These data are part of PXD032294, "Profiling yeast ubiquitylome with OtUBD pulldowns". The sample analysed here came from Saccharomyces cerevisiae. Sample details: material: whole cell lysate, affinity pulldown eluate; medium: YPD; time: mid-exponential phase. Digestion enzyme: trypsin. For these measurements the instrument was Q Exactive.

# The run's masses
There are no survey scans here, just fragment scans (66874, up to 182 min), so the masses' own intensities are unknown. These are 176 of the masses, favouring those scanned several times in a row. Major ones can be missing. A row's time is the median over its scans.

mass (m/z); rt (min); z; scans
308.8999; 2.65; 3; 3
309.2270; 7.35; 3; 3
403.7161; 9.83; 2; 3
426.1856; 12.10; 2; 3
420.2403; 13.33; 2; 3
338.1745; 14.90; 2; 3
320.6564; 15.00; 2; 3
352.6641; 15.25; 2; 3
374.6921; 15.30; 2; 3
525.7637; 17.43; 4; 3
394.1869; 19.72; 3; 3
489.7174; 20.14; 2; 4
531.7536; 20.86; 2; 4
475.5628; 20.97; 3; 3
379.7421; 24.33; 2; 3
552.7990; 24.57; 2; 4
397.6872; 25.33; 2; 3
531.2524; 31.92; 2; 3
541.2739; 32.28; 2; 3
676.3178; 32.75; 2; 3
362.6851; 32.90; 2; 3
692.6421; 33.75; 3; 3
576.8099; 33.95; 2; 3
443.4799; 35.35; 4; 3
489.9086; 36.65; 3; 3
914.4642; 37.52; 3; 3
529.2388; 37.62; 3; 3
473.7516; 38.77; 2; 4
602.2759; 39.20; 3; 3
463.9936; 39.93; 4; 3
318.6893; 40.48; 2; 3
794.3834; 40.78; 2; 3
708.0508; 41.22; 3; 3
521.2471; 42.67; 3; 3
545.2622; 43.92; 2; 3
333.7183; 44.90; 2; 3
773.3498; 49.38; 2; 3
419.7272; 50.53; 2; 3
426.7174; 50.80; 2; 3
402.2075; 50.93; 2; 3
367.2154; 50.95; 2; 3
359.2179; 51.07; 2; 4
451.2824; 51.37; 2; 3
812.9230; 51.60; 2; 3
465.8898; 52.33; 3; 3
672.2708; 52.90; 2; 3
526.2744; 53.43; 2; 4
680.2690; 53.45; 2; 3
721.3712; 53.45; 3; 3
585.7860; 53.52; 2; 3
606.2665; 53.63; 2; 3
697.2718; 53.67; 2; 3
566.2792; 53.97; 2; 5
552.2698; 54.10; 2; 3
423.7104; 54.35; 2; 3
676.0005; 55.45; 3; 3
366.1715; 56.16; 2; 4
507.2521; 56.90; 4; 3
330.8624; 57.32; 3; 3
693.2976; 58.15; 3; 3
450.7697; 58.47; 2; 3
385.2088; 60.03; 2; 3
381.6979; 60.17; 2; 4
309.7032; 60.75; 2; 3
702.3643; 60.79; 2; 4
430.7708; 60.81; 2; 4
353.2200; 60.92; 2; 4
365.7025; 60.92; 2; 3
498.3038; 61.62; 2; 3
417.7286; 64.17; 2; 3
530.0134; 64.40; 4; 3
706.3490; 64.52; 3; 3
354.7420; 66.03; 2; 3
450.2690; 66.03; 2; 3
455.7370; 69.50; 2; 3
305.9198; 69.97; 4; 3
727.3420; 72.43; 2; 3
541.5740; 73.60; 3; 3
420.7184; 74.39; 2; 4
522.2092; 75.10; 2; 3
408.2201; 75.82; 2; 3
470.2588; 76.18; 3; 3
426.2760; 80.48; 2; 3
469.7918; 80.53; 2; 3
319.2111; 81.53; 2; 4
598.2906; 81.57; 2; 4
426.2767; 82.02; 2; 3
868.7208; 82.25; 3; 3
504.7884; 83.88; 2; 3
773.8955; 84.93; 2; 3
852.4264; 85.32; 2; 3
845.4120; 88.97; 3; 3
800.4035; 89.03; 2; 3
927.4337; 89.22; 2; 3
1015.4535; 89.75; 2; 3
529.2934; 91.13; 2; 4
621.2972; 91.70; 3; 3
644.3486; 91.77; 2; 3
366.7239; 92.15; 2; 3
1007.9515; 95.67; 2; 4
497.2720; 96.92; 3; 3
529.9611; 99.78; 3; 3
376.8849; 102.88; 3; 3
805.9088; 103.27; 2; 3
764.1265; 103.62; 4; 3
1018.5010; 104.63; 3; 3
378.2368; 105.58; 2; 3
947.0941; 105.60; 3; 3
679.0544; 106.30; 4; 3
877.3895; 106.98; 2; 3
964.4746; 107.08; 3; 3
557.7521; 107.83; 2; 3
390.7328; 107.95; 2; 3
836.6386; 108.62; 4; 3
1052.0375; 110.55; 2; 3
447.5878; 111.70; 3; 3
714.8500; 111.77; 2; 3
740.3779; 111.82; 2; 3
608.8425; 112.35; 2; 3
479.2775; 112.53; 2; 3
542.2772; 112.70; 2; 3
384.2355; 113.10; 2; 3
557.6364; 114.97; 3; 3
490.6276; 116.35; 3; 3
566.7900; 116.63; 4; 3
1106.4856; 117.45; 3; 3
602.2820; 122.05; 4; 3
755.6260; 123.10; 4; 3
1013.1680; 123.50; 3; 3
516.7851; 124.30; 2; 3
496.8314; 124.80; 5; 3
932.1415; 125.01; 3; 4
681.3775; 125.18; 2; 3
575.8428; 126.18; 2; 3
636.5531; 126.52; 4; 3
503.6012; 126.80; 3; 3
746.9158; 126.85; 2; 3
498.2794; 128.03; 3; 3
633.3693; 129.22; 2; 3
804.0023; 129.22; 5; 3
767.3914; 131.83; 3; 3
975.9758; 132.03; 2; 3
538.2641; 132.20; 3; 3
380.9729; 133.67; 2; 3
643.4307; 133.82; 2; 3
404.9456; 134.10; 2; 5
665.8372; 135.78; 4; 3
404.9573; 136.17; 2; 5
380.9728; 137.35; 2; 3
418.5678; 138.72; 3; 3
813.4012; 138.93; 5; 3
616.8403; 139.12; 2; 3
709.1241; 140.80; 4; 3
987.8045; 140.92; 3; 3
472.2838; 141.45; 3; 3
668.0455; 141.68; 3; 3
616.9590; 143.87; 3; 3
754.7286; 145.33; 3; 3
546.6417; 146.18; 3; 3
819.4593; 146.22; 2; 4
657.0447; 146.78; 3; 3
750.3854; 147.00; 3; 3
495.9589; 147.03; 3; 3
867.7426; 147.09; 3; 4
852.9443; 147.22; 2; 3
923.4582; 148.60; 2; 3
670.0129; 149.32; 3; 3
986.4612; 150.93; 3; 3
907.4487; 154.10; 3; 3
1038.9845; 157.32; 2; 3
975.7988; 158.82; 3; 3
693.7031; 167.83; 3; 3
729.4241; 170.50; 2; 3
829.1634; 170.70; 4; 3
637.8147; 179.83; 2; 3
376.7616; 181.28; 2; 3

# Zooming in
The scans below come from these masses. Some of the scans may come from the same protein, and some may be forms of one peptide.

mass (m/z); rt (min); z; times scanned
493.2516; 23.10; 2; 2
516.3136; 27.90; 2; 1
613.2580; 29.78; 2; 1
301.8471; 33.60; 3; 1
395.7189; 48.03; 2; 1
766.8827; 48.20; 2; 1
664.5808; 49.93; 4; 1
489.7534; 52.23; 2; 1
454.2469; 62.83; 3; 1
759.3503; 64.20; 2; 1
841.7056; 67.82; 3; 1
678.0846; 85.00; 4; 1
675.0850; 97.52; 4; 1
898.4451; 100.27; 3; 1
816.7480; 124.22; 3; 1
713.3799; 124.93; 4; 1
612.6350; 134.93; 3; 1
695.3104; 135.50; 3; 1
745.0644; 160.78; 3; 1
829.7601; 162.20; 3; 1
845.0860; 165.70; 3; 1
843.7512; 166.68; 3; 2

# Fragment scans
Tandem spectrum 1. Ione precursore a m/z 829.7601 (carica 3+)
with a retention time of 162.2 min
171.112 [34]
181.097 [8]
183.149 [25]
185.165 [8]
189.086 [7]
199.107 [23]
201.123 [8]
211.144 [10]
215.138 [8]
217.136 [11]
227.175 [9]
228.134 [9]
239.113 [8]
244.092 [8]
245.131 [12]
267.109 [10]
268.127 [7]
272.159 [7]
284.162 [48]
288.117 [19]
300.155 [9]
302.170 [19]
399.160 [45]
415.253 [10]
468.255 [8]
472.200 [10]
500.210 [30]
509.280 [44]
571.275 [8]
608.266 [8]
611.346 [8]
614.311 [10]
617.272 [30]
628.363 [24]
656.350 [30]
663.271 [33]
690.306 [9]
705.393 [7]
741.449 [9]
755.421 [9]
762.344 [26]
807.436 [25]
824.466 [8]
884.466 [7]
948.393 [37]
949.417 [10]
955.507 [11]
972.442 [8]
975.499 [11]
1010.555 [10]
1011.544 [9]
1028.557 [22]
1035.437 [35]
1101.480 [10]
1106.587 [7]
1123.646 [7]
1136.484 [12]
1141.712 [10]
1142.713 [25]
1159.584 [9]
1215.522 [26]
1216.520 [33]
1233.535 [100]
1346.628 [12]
What each peak is:
171.112,internal PT-CO
181.097,internal PT-H2O
183.149,internal LP-CO
189.086,b2
199.107,internal PT
211.144,internal LP
215.138,internal TL
227.175,internal LI
228.134,internal IN
239.113,internal TH
244.092,y2-H2O
267.109,internal HE
272.159,internal LTG
284.162,b3-H2O
288.117,internal TGE
300.155,internal GEL
302.170,b3
399.160,y3
415.253,b4
472.200,internal PTSGE
500.210,y4
608.266,y11-H2O++
611.346,b6-NH3
617.272,y11++
628.363,b6
663.271,y5
741.449,b7
762.344,y6
948.393,y8
1010.555,b10-H2O
1011.544,b10-NH3
1028.557,b10
1035.437,y9
1123.646,b11-H2O
1136.484,y10
1215.522,y11-H2O
1216.520,y11-NH3
1233.535,y11
1346.628,y12
Peptide call: STLINVLTGELLPTSGEVYTHEN
Est. probability: 99%
Other possibilities: none

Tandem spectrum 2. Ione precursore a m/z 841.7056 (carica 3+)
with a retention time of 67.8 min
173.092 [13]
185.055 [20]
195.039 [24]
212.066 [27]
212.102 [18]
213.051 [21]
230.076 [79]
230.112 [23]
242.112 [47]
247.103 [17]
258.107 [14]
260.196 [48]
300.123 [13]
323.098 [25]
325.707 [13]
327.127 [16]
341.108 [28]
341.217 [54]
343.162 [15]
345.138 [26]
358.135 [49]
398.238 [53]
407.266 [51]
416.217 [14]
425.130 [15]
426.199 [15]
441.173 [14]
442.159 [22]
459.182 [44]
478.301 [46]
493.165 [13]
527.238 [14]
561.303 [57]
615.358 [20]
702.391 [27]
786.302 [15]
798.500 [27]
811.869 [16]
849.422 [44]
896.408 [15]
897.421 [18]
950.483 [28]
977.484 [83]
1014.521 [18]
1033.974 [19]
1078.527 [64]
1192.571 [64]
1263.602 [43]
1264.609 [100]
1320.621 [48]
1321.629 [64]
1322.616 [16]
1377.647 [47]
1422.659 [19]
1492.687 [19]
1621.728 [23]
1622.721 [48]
What each peak is:
212.066,b2-H2O
212.102,internal QT-H2O
213.051,b2-NH3
230.076,b2
230.112,internal QT
258.107,internal ADA
260.196,y2
341.108,b3-NH3
345.138,internal SADA
358.135,b3
407.266,y3
416.217,y7-H2O++
441.173,b4-H2O
442.159,b4-NH3
459.182,b4
478.301,y4
615.358,y5
702.391,y6
849.422,y7
896.408,y17++
977.484,y9
1078.527,y10
1192.571,y11
1320.621,y12
1321.629,y12 M+1
1377.647,y13
1492.687,y14
1621.728,y15
Peptide call: DNQTSADAVEDGQNTGAM[Oxidation]SHAFIK
Est. probability: 99%
Other possibilities: none

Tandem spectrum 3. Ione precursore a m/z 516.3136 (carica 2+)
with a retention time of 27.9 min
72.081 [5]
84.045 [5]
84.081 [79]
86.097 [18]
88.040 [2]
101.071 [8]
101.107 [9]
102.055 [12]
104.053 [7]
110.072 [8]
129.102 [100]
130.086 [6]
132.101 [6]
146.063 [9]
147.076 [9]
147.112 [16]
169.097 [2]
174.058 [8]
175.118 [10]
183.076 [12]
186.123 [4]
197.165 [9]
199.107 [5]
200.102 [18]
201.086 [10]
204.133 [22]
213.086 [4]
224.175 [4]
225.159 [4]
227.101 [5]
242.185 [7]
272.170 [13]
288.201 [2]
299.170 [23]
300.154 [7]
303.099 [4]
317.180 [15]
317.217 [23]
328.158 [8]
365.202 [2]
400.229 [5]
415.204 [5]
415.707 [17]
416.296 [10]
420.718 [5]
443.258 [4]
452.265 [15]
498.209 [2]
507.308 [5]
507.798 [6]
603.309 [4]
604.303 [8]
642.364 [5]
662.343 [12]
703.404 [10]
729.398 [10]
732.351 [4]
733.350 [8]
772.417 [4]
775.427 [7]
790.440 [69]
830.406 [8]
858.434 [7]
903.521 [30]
What each peak is:
84.045,imm. E-H2O
84.081,imm. K-NH3
86.097,imm. L/I
101.107,a1
102.055,imm. E
129.102,y1-H2O
130.086,y1-NH3
147.112,y1
224.175,b2-H2O
225.159,b2-NH3
242.185,b2
300.154,b6-NH3++
416.296,y3
443.258,b8++
452.265,y8++
507.308,prec-H2O++
507.798,prec-NH3++
703.404,y6
790.440,y7
903.521,y8
Peptide call: KLSSAELRK
Est. probability: 99%
Other possibilities: none

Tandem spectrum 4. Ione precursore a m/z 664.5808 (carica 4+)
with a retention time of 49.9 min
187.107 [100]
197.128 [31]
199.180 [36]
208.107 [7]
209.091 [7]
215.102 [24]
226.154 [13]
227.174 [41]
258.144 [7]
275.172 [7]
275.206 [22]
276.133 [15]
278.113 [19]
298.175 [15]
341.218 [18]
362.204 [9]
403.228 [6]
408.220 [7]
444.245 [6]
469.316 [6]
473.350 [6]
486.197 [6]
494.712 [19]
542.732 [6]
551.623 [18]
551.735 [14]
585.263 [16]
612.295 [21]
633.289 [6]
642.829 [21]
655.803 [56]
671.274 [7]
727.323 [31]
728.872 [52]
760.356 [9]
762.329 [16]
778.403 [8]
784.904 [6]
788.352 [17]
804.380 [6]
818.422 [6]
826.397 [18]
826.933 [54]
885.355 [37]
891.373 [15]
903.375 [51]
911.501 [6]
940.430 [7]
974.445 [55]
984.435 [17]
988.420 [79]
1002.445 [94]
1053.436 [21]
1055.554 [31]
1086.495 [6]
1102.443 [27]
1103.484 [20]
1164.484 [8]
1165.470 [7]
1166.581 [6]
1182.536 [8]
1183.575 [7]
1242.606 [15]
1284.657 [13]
What each peak is: no ion series assigned
Peptide call: no reliable match

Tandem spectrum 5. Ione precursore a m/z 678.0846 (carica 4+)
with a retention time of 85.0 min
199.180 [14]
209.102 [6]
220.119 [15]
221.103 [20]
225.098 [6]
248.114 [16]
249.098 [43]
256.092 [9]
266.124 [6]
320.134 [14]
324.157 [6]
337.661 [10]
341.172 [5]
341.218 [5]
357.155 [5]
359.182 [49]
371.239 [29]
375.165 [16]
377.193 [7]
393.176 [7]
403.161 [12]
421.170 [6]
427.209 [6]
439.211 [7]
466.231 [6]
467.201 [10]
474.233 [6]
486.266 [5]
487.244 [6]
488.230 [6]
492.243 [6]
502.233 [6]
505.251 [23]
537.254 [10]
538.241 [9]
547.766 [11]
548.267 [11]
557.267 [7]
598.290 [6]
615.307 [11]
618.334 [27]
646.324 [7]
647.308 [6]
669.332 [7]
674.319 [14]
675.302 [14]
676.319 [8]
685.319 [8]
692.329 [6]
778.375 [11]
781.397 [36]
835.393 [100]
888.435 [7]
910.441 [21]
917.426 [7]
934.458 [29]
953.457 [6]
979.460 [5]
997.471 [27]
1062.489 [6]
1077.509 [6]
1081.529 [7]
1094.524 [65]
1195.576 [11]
What each peak is:
209.102,internal HA
225.098,internal SH
248.114,b2-H2O
249.098,b2-NH3
266.124,b2
320.134,b3-NH3
337.661,b6-H2O++
359.182,y2-H2O
377.193,y2
427.209,internal HAFA
467.201,b4-NH3
487.244,y3-H2O
488.230,y3-NH3
502.233,b9-H2O++
505.251,y3
537.254,b5-H2O
538.241,b5-NH3
547.766,y8++
548.267,y8++ M+1
598.290,y9++
618.334,y4
674.319,b6-H2O
675.302,b6-NH3
685.319,b12-NH3++
692.329,b6
778.375,b20+++
781.397,y5
888.435,y14++
910.441,y6
917.426,b8-NH3
934.458,b8
979.460,y7-H2O
997.471,y7
1077.509,y8-NH3
1094.524,y8
1195.576,y9
Peptide call: QHAFAHIESHLDKTPSEYIQW[Oxidation]R
Est. probability: 75%
Other possibilities: none

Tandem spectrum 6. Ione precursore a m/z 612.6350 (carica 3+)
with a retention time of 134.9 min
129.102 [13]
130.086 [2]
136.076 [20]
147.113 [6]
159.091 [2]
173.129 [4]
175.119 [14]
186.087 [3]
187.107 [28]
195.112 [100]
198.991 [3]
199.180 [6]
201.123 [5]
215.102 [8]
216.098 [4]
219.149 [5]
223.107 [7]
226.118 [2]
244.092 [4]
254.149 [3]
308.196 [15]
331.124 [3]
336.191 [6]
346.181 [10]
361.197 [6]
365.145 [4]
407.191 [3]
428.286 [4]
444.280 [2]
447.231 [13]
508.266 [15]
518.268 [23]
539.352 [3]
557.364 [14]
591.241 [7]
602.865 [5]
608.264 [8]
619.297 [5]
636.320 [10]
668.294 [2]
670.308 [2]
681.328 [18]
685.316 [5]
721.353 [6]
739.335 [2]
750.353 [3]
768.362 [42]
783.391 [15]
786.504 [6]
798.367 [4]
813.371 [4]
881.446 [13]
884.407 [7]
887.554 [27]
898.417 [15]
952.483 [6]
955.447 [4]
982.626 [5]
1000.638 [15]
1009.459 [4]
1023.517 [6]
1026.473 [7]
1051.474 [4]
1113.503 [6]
What each peak is:
136.076,imm. Y
175.119,y1
187.107,a2
215.102,b2
346.181,y3
447.231,y4
518.268,y5
668.294,b7-NH3
681.328,y6
685.316,b7
750.353,y7-H2O
768.362,y7
813.371,b8
881.446,y8
884.407,b9
952.483,y9
955.447,b10
1023.517,y10
Peptide call: DVGQDGLQAAISYATGNR
Est. probability: 99%
Other possibilities: none

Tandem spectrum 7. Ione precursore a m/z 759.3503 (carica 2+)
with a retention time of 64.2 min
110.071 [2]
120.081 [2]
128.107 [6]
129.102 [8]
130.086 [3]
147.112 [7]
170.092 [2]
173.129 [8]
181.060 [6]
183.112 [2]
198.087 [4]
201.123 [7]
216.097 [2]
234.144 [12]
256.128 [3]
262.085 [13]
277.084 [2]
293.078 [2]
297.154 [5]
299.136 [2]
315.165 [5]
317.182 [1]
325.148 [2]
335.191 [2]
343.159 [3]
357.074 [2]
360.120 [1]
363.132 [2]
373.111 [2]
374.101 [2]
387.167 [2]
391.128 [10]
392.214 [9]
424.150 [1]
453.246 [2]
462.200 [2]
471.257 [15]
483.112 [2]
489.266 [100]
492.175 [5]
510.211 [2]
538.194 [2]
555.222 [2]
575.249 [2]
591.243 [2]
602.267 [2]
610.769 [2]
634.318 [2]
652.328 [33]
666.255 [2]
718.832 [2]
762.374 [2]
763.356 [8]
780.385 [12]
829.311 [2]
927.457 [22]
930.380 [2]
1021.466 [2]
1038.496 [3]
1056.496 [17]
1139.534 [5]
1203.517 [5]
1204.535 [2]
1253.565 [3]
What each peak is:
120.081,imm. F
129.102,y1-H2O
130.086,y1-NH3
147.112,y1
173.129,a2
183.112,b2-H2O
198.087,internal TN-H2O
201.123,b2
216.097,internal TN
234.144,y2
256.128,internal PGT
262.085,internal NM[Oxidation]
277.084,internal M[Oxidation]E
297.154,b3-H2O
315.165,b3
317.182,y3-H2O
335.191,y3
343.159,internal PGTS
363.132,internal TNM[Oxidation]
391.128,internal NM[Oxidation]E
392.214,y4
424.150,internal M[Oxidation]EF
462.200,b4
471.257,y5-H2O
489.266,y5
492.175,internal TNM[Oxidation]E
538.194,internal NM[Oxidation]EF
591.243,b5
602.267,y10++
634.318,y6-H2O
652.328,y6
762.374,y7-H2O
763.356,y7-NH3
780.385,y7
927.457,y8
1056.496,y9
1139.534,y10-CH4SO
Peptide call: VTNM[Oxidation]EFQYPGTSK
Est. probability: 99%
Other possibilities: none

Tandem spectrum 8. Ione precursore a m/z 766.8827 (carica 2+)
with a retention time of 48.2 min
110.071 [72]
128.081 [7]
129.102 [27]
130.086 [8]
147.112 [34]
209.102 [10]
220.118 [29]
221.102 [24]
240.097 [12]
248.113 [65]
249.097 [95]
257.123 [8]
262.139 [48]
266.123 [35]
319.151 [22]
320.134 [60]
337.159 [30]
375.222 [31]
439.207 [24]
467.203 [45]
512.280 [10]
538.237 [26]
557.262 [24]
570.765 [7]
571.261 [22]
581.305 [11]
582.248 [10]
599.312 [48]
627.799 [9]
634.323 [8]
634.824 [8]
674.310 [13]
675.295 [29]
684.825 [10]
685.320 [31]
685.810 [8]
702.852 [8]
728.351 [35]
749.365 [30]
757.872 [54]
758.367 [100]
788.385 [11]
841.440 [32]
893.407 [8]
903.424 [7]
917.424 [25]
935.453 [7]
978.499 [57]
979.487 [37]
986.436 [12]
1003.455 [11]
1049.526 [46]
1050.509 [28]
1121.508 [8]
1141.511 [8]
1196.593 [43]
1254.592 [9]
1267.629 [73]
What each peak is:
110.071,imm. H
129.102,y1-H2O
130.086,y1-NH3
147.112,y1
209.102,internal HA
248.113,b2-H2O
249.097,b2-NH3
262.139,y2
266.123,b2
319.151,b3-H2O
320.134,b3-NH3
337.159,b3
375.222,y3
467.203,b4-NH3
512.280,y4
538.237,b5-NH3
570.765,b10-H2O++
571.261,b10-NH3++
581.305,y5-H2O
599.312,y5
627.799,b11-NH3++
634.323,y11++
634.824,y11++ M+1
674.310,b6-H2O
675.295,b6-NH3
684.825,b12-H2O++
685.320,b12-NH3++
702.852,y12++
728.351,y6
757.872,prec-H2O++
758.367,prec-NH3++
788.385,b7-NH3
841.440,y7
917.424,b8-NH3
978.499,y8
1003.455,b9-H2O
1049.526,y9
1141.511,b10-NH3
1196.593,y10
1254.592,b11-NH3
1267.629,y11
Peptide call: QHAFAHIESHLDK
Est. probability: 99%
Other possibilities: none

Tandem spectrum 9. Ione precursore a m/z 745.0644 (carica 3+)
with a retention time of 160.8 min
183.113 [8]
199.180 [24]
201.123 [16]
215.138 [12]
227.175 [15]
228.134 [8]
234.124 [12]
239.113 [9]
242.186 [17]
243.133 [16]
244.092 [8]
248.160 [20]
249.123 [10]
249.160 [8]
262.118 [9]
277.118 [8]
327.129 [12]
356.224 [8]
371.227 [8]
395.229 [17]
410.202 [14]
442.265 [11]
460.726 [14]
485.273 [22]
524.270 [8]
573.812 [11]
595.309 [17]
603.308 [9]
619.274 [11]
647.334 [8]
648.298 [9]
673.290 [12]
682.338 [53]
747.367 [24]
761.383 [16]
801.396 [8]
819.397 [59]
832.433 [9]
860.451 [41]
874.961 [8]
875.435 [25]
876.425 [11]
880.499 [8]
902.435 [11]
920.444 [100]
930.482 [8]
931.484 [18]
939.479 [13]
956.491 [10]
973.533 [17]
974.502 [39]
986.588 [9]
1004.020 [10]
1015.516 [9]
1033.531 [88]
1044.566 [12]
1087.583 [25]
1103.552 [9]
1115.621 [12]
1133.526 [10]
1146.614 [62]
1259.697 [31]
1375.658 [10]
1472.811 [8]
What each peak is:
199.180,internal II-CO
215.138,internal IT
227.175,internal II
228.134,b2
239.113,internal TH
242.186,internal LK
244.092,internal EGG
248.160,y2
249.123,internal FT
277.118,internal EF
356.224,b3
371.227,internal LKE
395.229,y3
410.202,y7++
460.726,y8++
485.273,b4
524.270,y4
573.812,y10++
595.309,y5
682.338,y6
761.383,b6
801.396,y7-H2O
819.397,y7
874.961,y16++
875.435,b8
902.435,y8-H2O
920.444,y8
930.482,y17-H2O++
939.479,y17++
956.491,b9-H2O
974.502,b9
1015.516,y9-H2O
1033.531,y9
1087.583,b10
1146.614,y10
1259.697,y11
1472.811,y14
Peptide call: [Carbamyl]-ALKEFEGGVIIITHSAEFTK
Est. probability: 85%
Other possibilities: none

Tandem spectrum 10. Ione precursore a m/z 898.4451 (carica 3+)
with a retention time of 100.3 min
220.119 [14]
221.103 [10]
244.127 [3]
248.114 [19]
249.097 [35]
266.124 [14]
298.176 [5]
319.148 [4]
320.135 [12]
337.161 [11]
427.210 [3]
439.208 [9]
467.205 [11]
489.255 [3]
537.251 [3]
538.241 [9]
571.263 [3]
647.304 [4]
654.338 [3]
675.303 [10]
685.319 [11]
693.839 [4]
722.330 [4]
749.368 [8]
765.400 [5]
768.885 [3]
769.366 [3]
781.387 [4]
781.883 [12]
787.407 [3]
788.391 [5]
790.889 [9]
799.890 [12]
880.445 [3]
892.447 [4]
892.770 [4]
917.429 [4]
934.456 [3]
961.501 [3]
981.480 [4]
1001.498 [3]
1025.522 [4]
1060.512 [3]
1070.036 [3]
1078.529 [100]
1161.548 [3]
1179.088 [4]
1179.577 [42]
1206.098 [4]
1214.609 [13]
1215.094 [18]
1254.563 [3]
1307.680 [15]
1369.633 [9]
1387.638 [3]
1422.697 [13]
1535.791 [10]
Against scan 8, the neutral mass is about 1160.56 Da heavier. Recurring here: that scan's b2 and b3. Moved by the same mass, divided by the ion's charge: scan 8's y1 to 1307.680 (y10 here), y2 to 1422.697 (y11 here), y3 to 1535.791 (y12 here), y11++ to 1214.609 (y20++ here).
What each peak is:
244.127,internal DK
248.114,b2-H2O
249.097,b2-NH3
266.124,b2
319.148,b3-H2O
320.135,b3-NH3
337.161,b3
427.210,internal HAFA
439.208,y6-NH3++
467.205,b4-NH3
489.255,y3
537.251,b5-H2O
538.241,b5-NH3
571.263,b10-NH3++
654.338,y10++
675.303,b6-NH3
685.319,b12-NH3++
693.839,b12++
749.368,b13-NH3++
765.400,y5
787.407,b7-H2O
788.391,b7-NH3
799.890,b14-NH3++
880.445,y14++
892.447,prec-H2O+++
892.770,prec-NH3+++
917.429,b8-NH3
934.456,b8
981.480,y7
1001.498,y16++
1060.512,y8-H2O
1070.036,y17++
1078.529,y8
1161.548,y9-H2O
1179.088,y19++
1179.577,y9
1206.098,y20-NH3++
1214.609,y20++
1307.680,y10
1369.633,b12-NH3
1422.697,y11
1535.791,y12
Peptide call: QHAFAHIESHLDKTPSEYIQWR
Est. probability: 99%
Other possibilities: none

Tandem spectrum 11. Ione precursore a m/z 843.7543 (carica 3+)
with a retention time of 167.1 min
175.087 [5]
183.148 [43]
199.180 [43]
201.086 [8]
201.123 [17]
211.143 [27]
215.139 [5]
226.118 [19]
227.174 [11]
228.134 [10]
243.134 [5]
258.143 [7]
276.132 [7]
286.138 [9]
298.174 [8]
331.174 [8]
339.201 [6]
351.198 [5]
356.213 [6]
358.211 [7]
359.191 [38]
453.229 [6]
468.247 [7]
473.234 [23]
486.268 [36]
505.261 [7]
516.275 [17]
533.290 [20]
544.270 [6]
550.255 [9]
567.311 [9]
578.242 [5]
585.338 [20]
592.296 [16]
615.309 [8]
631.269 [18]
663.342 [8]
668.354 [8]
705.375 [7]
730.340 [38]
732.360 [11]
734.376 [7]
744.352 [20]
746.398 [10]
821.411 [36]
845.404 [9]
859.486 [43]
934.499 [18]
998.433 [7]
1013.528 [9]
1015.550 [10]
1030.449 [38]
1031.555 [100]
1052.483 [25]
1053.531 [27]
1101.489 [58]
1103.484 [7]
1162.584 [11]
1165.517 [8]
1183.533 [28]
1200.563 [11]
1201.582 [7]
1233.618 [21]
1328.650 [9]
What each peak is:
199.180,a2
227.174,b2
258.143,internal LSG
298.174,internal PIS
331.174,y2-H2O
356.213,b3
359.191,internal SALS
516.275,y10++
550.255,y5
663.342,y6
734.376,y7
821.411,y8
934.499,y9
1013.528,y10-H2O
1031.555,y10
1052.483,b9
1162.584,y11
1165.517,b10-H2O
1183.533,b10
1233.618,y12
Peptide call: LIEFGFTDEMIAMPISALSGGW[Oxidation]K
Est. probability: 75%
Other possibilities: none

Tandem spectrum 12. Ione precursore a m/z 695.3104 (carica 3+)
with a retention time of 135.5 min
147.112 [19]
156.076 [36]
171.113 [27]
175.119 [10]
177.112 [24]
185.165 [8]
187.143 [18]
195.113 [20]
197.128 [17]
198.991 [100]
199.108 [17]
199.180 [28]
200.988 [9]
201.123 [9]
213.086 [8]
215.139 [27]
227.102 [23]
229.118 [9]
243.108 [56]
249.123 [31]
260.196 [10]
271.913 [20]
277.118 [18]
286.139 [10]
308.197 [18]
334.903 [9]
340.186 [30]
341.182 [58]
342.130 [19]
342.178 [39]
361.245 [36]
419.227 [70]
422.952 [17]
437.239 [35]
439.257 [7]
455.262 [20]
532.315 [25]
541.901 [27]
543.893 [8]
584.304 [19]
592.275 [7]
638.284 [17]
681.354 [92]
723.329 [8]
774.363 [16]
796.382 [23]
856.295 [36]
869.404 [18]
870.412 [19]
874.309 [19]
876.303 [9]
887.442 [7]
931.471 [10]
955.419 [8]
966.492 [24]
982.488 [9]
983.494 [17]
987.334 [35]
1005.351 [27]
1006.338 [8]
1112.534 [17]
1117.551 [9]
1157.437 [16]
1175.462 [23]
What each peak is:
156.076,y1
215.139,a2
243.108,y2
286.139,internal GLD
340.186,internal PEI
341.182,y6++
342.130,internal DPE
342.178,y3
439.257,internal PEIV
455.262,y4
584.304,y5
638.284,b5
681.354,y6
796.382,y7
856.295,b7-H2O
874.309,b7
966.492,y9
987.334,b8-H2O
1005.351,b8
1157.437,b10-H2O
1175.462,b10
Peptide call: EIEEHC[Methylthio]SMLGLDPEIVSH
Est. probability: 99%
Other possibilities: none

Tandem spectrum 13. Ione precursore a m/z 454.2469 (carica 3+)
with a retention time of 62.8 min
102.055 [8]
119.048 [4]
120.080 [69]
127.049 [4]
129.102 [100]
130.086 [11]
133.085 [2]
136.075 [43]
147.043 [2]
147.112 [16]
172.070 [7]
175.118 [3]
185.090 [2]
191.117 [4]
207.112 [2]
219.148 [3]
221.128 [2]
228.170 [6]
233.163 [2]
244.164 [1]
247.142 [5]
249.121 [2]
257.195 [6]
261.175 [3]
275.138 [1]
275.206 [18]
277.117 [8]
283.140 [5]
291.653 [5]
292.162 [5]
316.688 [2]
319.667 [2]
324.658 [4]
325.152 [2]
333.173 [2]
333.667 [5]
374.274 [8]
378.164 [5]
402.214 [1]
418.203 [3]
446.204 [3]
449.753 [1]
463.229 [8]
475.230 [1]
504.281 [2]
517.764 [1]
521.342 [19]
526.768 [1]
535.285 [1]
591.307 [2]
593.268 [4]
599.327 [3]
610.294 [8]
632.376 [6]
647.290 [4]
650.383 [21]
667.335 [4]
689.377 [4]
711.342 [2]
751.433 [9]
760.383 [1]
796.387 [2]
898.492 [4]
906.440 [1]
What each peak is:
102.055,imm. E
120.080,imm. F
129.102,y1-H2O
130.086,y1-NH3
136.075,imm. Y
147.112,y1
172.070,internal GN
219.148,internal FV-CO
221.128,internal FT-CO
228.170,internal VK
247.142,internal FV
249.121,internal FT
257.195,y2-H2O
261.175,y4++
275.138,b2-NH3
275.206,y2
277.117,internal EF
292.162,b2
316.688,y5-H2O++
374.274,y3
378.164,internal FTE
446.204,b4-NH3
449.753,y7++
463.229,b4
504.281,internal EFVK
521.342,y4
526.768,y9-NH3++
535.285,y9++
593.268,b5-NH3
599.327,y10++
610.294,b5
632.376,y5-H2O
650.383,y5
711.342,b6
751.433,y6
898.492,y7
Peptide call: YKGNFTEFVKK
Est. probability: 99%
Other possibilities: none

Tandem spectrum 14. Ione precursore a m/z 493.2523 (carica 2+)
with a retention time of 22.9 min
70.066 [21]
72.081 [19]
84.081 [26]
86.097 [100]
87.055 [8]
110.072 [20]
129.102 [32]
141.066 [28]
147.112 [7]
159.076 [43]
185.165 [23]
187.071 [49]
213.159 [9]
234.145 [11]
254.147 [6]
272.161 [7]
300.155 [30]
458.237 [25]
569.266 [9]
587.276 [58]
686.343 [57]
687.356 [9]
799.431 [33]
What each peak is:
72.081,imm. V
84.081,imm. K-NH3
86.097,imm. L/I
110.072,imm. H
129.102,y1-H2O
147.112,y1
159.076,a2
185.165,internal LV-CO
187.071,b2
213.159,internal LV
234.145,y2
272.161,a3
300.155,b3
458.237,y4
569.266,y5-H2O
587.276,y5
686.343,y6
799.431,y7
Peptide call: GELVESHSK
Est. probability: 99%
Other possibilities: none

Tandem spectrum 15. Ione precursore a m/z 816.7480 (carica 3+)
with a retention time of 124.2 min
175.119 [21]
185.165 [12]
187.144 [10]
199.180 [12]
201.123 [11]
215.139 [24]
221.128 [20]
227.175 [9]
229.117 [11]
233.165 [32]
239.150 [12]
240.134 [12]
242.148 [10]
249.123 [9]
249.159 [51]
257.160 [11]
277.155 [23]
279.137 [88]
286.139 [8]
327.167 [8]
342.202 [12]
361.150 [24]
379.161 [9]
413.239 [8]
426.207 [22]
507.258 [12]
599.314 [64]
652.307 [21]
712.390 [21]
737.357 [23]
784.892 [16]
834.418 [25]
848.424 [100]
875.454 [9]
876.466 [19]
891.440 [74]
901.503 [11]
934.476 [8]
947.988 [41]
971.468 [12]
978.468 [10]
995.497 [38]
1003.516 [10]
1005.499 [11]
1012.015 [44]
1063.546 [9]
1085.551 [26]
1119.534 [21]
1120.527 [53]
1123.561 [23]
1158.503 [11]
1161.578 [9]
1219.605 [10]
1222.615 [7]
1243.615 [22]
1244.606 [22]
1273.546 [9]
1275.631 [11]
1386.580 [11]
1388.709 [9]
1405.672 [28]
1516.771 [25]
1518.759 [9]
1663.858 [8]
What each peak is:
215.139,y2-CH4SO
279.137,y2
361.150,b3-H2O
379.161,b3
426.207,y3
507.258,b4
784.892,b14++
834.418,b15++
891.440,b16++
947.988,b17++
978.468,y8-NH3
995.497,y8
1003.516,b18-NH3++
1012.015,b18++
1085.551,b19++
1243.615,b11
1516.771,y13
Peptide call: YSQKPQLSSSHPIDVNLQFIM[Oxidation]
Est. probability: 99%
Other possibilities: none

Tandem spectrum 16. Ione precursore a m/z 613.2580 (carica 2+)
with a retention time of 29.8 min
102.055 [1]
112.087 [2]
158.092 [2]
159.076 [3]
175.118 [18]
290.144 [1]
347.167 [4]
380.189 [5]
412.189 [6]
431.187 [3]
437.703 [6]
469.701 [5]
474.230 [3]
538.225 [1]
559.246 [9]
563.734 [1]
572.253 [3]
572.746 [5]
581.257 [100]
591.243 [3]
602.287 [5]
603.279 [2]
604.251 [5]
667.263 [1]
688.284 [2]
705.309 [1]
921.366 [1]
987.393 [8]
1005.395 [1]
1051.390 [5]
What each peak is:
102.055,imm. E
112.087,imm. R-NH3
158.092,y1-NH3
159.076,b2
175.118,y1
290.144,y2
380.189,y6-CH4SO++
412.189,y6++
437.703,y7-CH4SO++
469.701,y7++
474.230,y4-CH4SO
538.225,y4
559.246,b5
581.257,prec-CH4SO++
604.251,prec-H2O++
667.263,y5
688.284,b6
921.366,y7-NH3
987.393,b9-CH4SO
1051.390,b9
Peptide call: TGEDRETM[Oxidation]DR
Est. probability: 99%
Other possibilities: none

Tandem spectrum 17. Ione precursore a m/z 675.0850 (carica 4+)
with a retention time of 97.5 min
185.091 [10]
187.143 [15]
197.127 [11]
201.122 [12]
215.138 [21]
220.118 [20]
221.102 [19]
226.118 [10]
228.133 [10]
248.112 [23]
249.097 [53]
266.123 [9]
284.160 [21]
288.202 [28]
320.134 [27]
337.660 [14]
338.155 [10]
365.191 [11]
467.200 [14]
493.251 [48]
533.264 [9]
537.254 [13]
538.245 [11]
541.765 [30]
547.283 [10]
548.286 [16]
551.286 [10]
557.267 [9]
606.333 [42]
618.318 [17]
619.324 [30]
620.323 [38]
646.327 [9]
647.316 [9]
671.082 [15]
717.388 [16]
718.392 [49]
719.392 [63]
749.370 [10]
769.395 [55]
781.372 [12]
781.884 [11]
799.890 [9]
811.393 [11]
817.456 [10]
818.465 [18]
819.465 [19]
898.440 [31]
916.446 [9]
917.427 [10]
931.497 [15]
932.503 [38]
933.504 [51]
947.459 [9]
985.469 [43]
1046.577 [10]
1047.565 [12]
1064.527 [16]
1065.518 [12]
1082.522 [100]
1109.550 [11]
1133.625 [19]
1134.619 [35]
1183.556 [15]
What each peak is:
185.091,internal PS
248.112,b2-H2O
249.097,b2-NH3
266.123,b2
320.134,b3-NH3
337.660,b6-H2O++
338.155,b6-NH3++
365.191,y2
467.200,b4-NH3
493.251,y3
537.254,b5-H2O
541.765,y8++
606.333,y4
749.370,b13-NH3++
769.395,y5
799.890,b14-NH3++
811.393,y20+++
898.440,y6
916.446,b8-H2O
917.427,b8-NH3
985.469,y7
1082.522,y8
1183.556,y9
Peptide call: QHAFAHIESHLDKTPSEYIQW[Trp->Kynurenin]R
Est. probability: 40%
Other possibilities: none

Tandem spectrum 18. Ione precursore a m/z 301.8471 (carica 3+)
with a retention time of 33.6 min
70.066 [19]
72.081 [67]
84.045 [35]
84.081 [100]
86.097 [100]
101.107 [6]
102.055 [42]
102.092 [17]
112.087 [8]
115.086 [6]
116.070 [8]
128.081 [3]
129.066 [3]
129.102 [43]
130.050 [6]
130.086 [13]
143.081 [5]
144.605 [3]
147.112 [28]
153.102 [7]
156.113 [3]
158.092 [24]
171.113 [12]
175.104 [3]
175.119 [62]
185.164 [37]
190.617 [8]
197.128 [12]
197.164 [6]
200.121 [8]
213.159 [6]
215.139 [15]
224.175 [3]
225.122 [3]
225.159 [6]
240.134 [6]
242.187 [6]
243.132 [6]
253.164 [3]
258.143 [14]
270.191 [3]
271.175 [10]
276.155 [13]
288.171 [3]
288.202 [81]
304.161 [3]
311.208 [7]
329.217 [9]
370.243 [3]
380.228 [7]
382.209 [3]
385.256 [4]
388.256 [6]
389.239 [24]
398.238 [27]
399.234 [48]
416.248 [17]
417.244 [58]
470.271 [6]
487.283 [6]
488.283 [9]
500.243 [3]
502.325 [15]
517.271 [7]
What each peak is:
84.045,imm. E-H2O
84.081,imm. K-NH3
86.097,imm. L/I
101.107,a1
102.055,imm. E
112.087,imm. R-NH3
144.605,y2++
158.092,y1-NH3
175.119,y1
200.121,y3-H2O++
215.139,internal EL-CO
224.175,b2-H2O
225.122,internal EL-H2O
225.159,b2-NH3
242.187,b2
243.132,internal EL
270.191,y2-H2O
271.175,y2-NH3
288.202,y2
311.208,b3-H2O
329.217,b3
388.256,a4
398.238,b4-H2O
399.234,y3-H2O
416.248,b4
417.244,y3
470.271,y4-H2O
487.283,b5
488.283,y4
Peptide call: KLSSAELR
Est. probability: 99%
Other possibilities: none

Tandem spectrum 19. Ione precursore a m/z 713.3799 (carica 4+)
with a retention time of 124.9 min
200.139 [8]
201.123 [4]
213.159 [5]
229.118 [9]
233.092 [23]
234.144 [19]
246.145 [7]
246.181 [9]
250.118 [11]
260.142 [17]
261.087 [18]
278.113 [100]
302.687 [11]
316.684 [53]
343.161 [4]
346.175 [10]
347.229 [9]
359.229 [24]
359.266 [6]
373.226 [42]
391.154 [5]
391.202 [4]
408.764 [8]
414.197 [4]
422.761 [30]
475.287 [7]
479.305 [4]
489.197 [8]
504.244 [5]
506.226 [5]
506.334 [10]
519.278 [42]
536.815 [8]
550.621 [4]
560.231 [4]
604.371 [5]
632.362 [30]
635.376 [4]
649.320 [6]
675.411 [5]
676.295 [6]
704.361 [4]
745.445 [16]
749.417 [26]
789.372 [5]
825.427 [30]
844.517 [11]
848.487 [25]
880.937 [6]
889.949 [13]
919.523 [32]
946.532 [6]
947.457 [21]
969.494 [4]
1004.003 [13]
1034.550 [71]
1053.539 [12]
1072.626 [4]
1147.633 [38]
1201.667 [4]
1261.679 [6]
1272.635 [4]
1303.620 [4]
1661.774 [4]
What each peak is:
201.123,y4-NH3++
213.159,internal IV
229.118,internal LD
234.144,y2
250.118,internal NY-CO
260.142,b4++
278.113,internal NY
316.684,b5++
347.229,y3
373.226,b6++
422.761,b7++
475.287,y5
479.305,b8++
506.226,internal NYLD
519.278,b4
536.815,b9++
550.621,y15+++
604.371,a5
632.362,b5
745.445,b6
825.427,y15++
844.517,b7
880.937,y16-H2O++
889.949,y16++
946.532,y9
947.457,y17++
1004.003,y18++
1053.539,y19++
1072.626,b9
1201.667,b10
Peptide call: QRPHLIVLDEPTNYLDRDSLGALSK
Est. probability: 99%
Other possibilities: none

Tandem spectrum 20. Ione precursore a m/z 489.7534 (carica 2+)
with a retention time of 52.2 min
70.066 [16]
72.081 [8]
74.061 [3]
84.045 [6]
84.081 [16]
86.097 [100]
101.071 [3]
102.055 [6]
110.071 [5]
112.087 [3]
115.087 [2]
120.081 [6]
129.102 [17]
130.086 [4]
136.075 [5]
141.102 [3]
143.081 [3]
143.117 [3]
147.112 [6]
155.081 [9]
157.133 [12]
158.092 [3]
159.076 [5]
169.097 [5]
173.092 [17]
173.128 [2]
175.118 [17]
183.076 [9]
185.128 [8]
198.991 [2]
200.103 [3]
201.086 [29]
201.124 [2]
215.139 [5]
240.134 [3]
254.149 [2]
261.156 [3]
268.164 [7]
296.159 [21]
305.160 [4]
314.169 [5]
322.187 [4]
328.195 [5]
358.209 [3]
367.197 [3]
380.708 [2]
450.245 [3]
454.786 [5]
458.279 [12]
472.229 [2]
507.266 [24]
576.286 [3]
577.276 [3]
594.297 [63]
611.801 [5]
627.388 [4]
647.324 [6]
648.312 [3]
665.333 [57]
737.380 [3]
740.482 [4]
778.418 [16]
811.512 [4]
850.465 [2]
What each peak is:
84.045,imm. E-H2O
86.097,imm. L/I
101.071,imm. Q
102.055,a1
112.087,imm. R-NH3
120.081,imm. F
157.133,internal AL-CO
158.092,y1-NH3
159.076,internal AS
173.092,a2
175.118,y1
183.076,b2-H2O
185.128,internal AL
201.086,b2
296.159,b3-H2O
305.160,y2-NH3
314.169,b3
322.187,y2
367.197,b4-H2O
380.708,y7-H2O++
450.245,y3
507.266,y4
576.286,y5-H2O
577.276,y5-NH3
594.297,y5
647.324,y6-H2O
648.312,y6-NH3
665.333,y6
778.418,y7
Peptide call: EALASGQFR
Est. probability: 99%
Other possibilities: none

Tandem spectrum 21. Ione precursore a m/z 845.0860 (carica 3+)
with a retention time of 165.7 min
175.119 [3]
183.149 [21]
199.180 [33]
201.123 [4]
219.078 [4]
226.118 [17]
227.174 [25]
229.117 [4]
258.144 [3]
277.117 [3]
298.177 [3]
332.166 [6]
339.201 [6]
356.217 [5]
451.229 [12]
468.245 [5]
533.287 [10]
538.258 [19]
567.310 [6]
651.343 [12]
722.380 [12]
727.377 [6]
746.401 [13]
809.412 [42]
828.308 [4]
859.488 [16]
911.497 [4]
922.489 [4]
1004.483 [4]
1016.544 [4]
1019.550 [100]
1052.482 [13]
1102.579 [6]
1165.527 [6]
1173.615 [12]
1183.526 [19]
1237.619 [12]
What each peak is:
199.180,a2
201.123,internal IS
219.078,internal AM[Oxidation]
226.118,y4++
227.174,b2
258.144,internal LSG
277.117,internal EF
298.177,internal PIS
356.217,b3
451.229,y4
538.258,y5
651.343,y6
722.380,y7
809.412,y8
922.489,y9
1019.550,y10
1052.482,b9
1102.579,y11-CH4SO
1165.527,b10-H2O
1173.615,y12-CH4SO
1183.526,b10
1237.619,y12
Peptide call: LIEFGFTDEMIAM[Oxidation]PISALSGGW[Trp->Kynurenin]K
Est. probability: 85%
Other possibilities: none

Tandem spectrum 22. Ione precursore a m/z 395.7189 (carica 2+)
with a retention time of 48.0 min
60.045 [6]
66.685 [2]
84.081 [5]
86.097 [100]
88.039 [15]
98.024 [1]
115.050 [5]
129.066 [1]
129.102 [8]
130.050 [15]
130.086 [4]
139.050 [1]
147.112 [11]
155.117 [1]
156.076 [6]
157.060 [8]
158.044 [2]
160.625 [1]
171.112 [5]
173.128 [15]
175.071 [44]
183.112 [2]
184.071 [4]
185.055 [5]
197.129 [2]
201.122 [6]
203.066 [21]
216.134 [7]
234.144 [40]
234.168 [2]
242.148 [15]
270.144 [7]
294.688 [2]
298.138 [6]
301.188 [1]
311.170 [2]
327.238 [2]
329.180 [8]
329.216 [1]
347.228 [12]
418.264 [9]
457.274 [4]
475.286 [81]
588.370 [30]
Relative to scan 19, the neutral mass is about 2060.07 Da lighter. The peaks in common include that scan's y2, y3 and y5.
What each peak is:
60.045,imm. S
84.081,imm. K-NH3
86.097,imm. L/I
88.039,a1
129.066,internal GA
129.102,y1-H2O
130.086,y1-NH3
147.112,y1
171.112,internal LG
175.071,a2
185.055,b2-H2O
201.122,y4-NH3++
203.066,b2
216.134,y2-H2O
234.144,y2
242.148,internal LGA
294.688,y6++
298.138,b3-H2O
329.180,internal SLGA
329.216,y3-H2O
347.228,y3
418.264,y4
457.274,y5-H2O
475.286,y5
588.370,y6
Peptide call: DSLGALSK
Est. probability: 99%
Other possibilities: none

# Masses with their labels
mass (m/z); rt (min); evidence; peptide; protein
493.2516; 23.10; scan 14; GELVESHSK; YEF3
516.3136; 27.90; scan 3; KLSSAELRK; YEF3 (or a close relative)
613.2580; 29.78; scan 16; TGEDRETM[Oxidation]DR; YEF3 (or a close relative)
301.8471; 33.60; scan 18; KLSSAELR; YEF3 (or a close relative)
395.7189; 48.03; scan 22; DSLGALSK; YEF3 (or a close relative)
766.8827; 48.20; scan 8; QHAFAHIESHLDK; YEF3 (or a close relative)
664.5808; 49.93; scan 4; unknown; -
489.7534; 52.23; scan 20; EALASGQFR; YEF3 (or a close relative)
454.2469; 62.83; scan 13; YKGNFTEFVKK; YEF3
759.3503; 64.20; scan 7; VTNM[Oxidation]EFQYPGTSK; YEF3
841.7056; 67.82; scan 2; DNQTSADAVEDGQNTGAM[Oxidation]SHAFIK; MCA1
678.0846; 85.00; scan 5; QHAFAHIESHLDKTPSEYIQW[Oxidation]R (uncertain); YEF3 (or a close relative), if the peptide is right
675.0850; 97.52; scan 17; QHAFAHIESHLDKTPSEYIQW[Trp->Kynurenin]R (only a guess); YEF3 (or a close relative), if the peptide is right
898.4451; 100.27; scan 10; QHAFAHIESHLDKTPSEYIQWR; YEF3 (or a close relative)
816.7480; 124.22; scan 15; YSQKPQLSSSHPIDVNLQFIM[Oxidation]; MCA1
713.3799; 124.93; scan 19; QRPHLIVLDEPTNYLDRDSLGALSK; YEF3 (or a close relative)
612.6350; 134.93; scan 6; DVGQDGLQAAISYATGNR; MCA1
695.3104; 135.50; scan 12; EIEEHC[Methylthio]SMLGLDPEIVSH; YEF3
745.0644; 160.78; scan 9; [Carbamyl]-ALKEFEGGVIIITHSAEFTK; YEF3
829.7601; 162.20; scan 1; STLINVLTGELLPTSGEVYTHEN; YEF3 (or a close relative)
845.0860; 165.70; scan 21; LIEFGFTDEMIAM[Oxidation]PISALSGGW[Trp->Kynurenin]K; YEF3
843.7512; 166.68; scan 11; LIEFGFTDEMIAMPISALSGGW[Oxidation]K (uncertain); YEF3, if the peptide is right

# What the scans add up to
- Scans 1, 3, 7, 8, 9, 10, 12, 13, 14, 16, 18, 19, 20, 21 and 22: 15 peptides of Elongation factor 3A (YEF3, P16521). These scans cover residues 527-549, 621-631, 669-681, 708-730, 738-759, 762-771, 843-851, 860-868, 874-891, 913-957 and 1013-1021 of its 1044 residues. 9 of the peptides could also come from a close relative. Scans 5, 11 and 17 may belong here too.
- Scans 2, 6 and 15: 3 peptides of Metacaspase-1 (MCA1, Q08601). These scans cover residues 302-319, 364-387 and 412-432 of its 432 residues.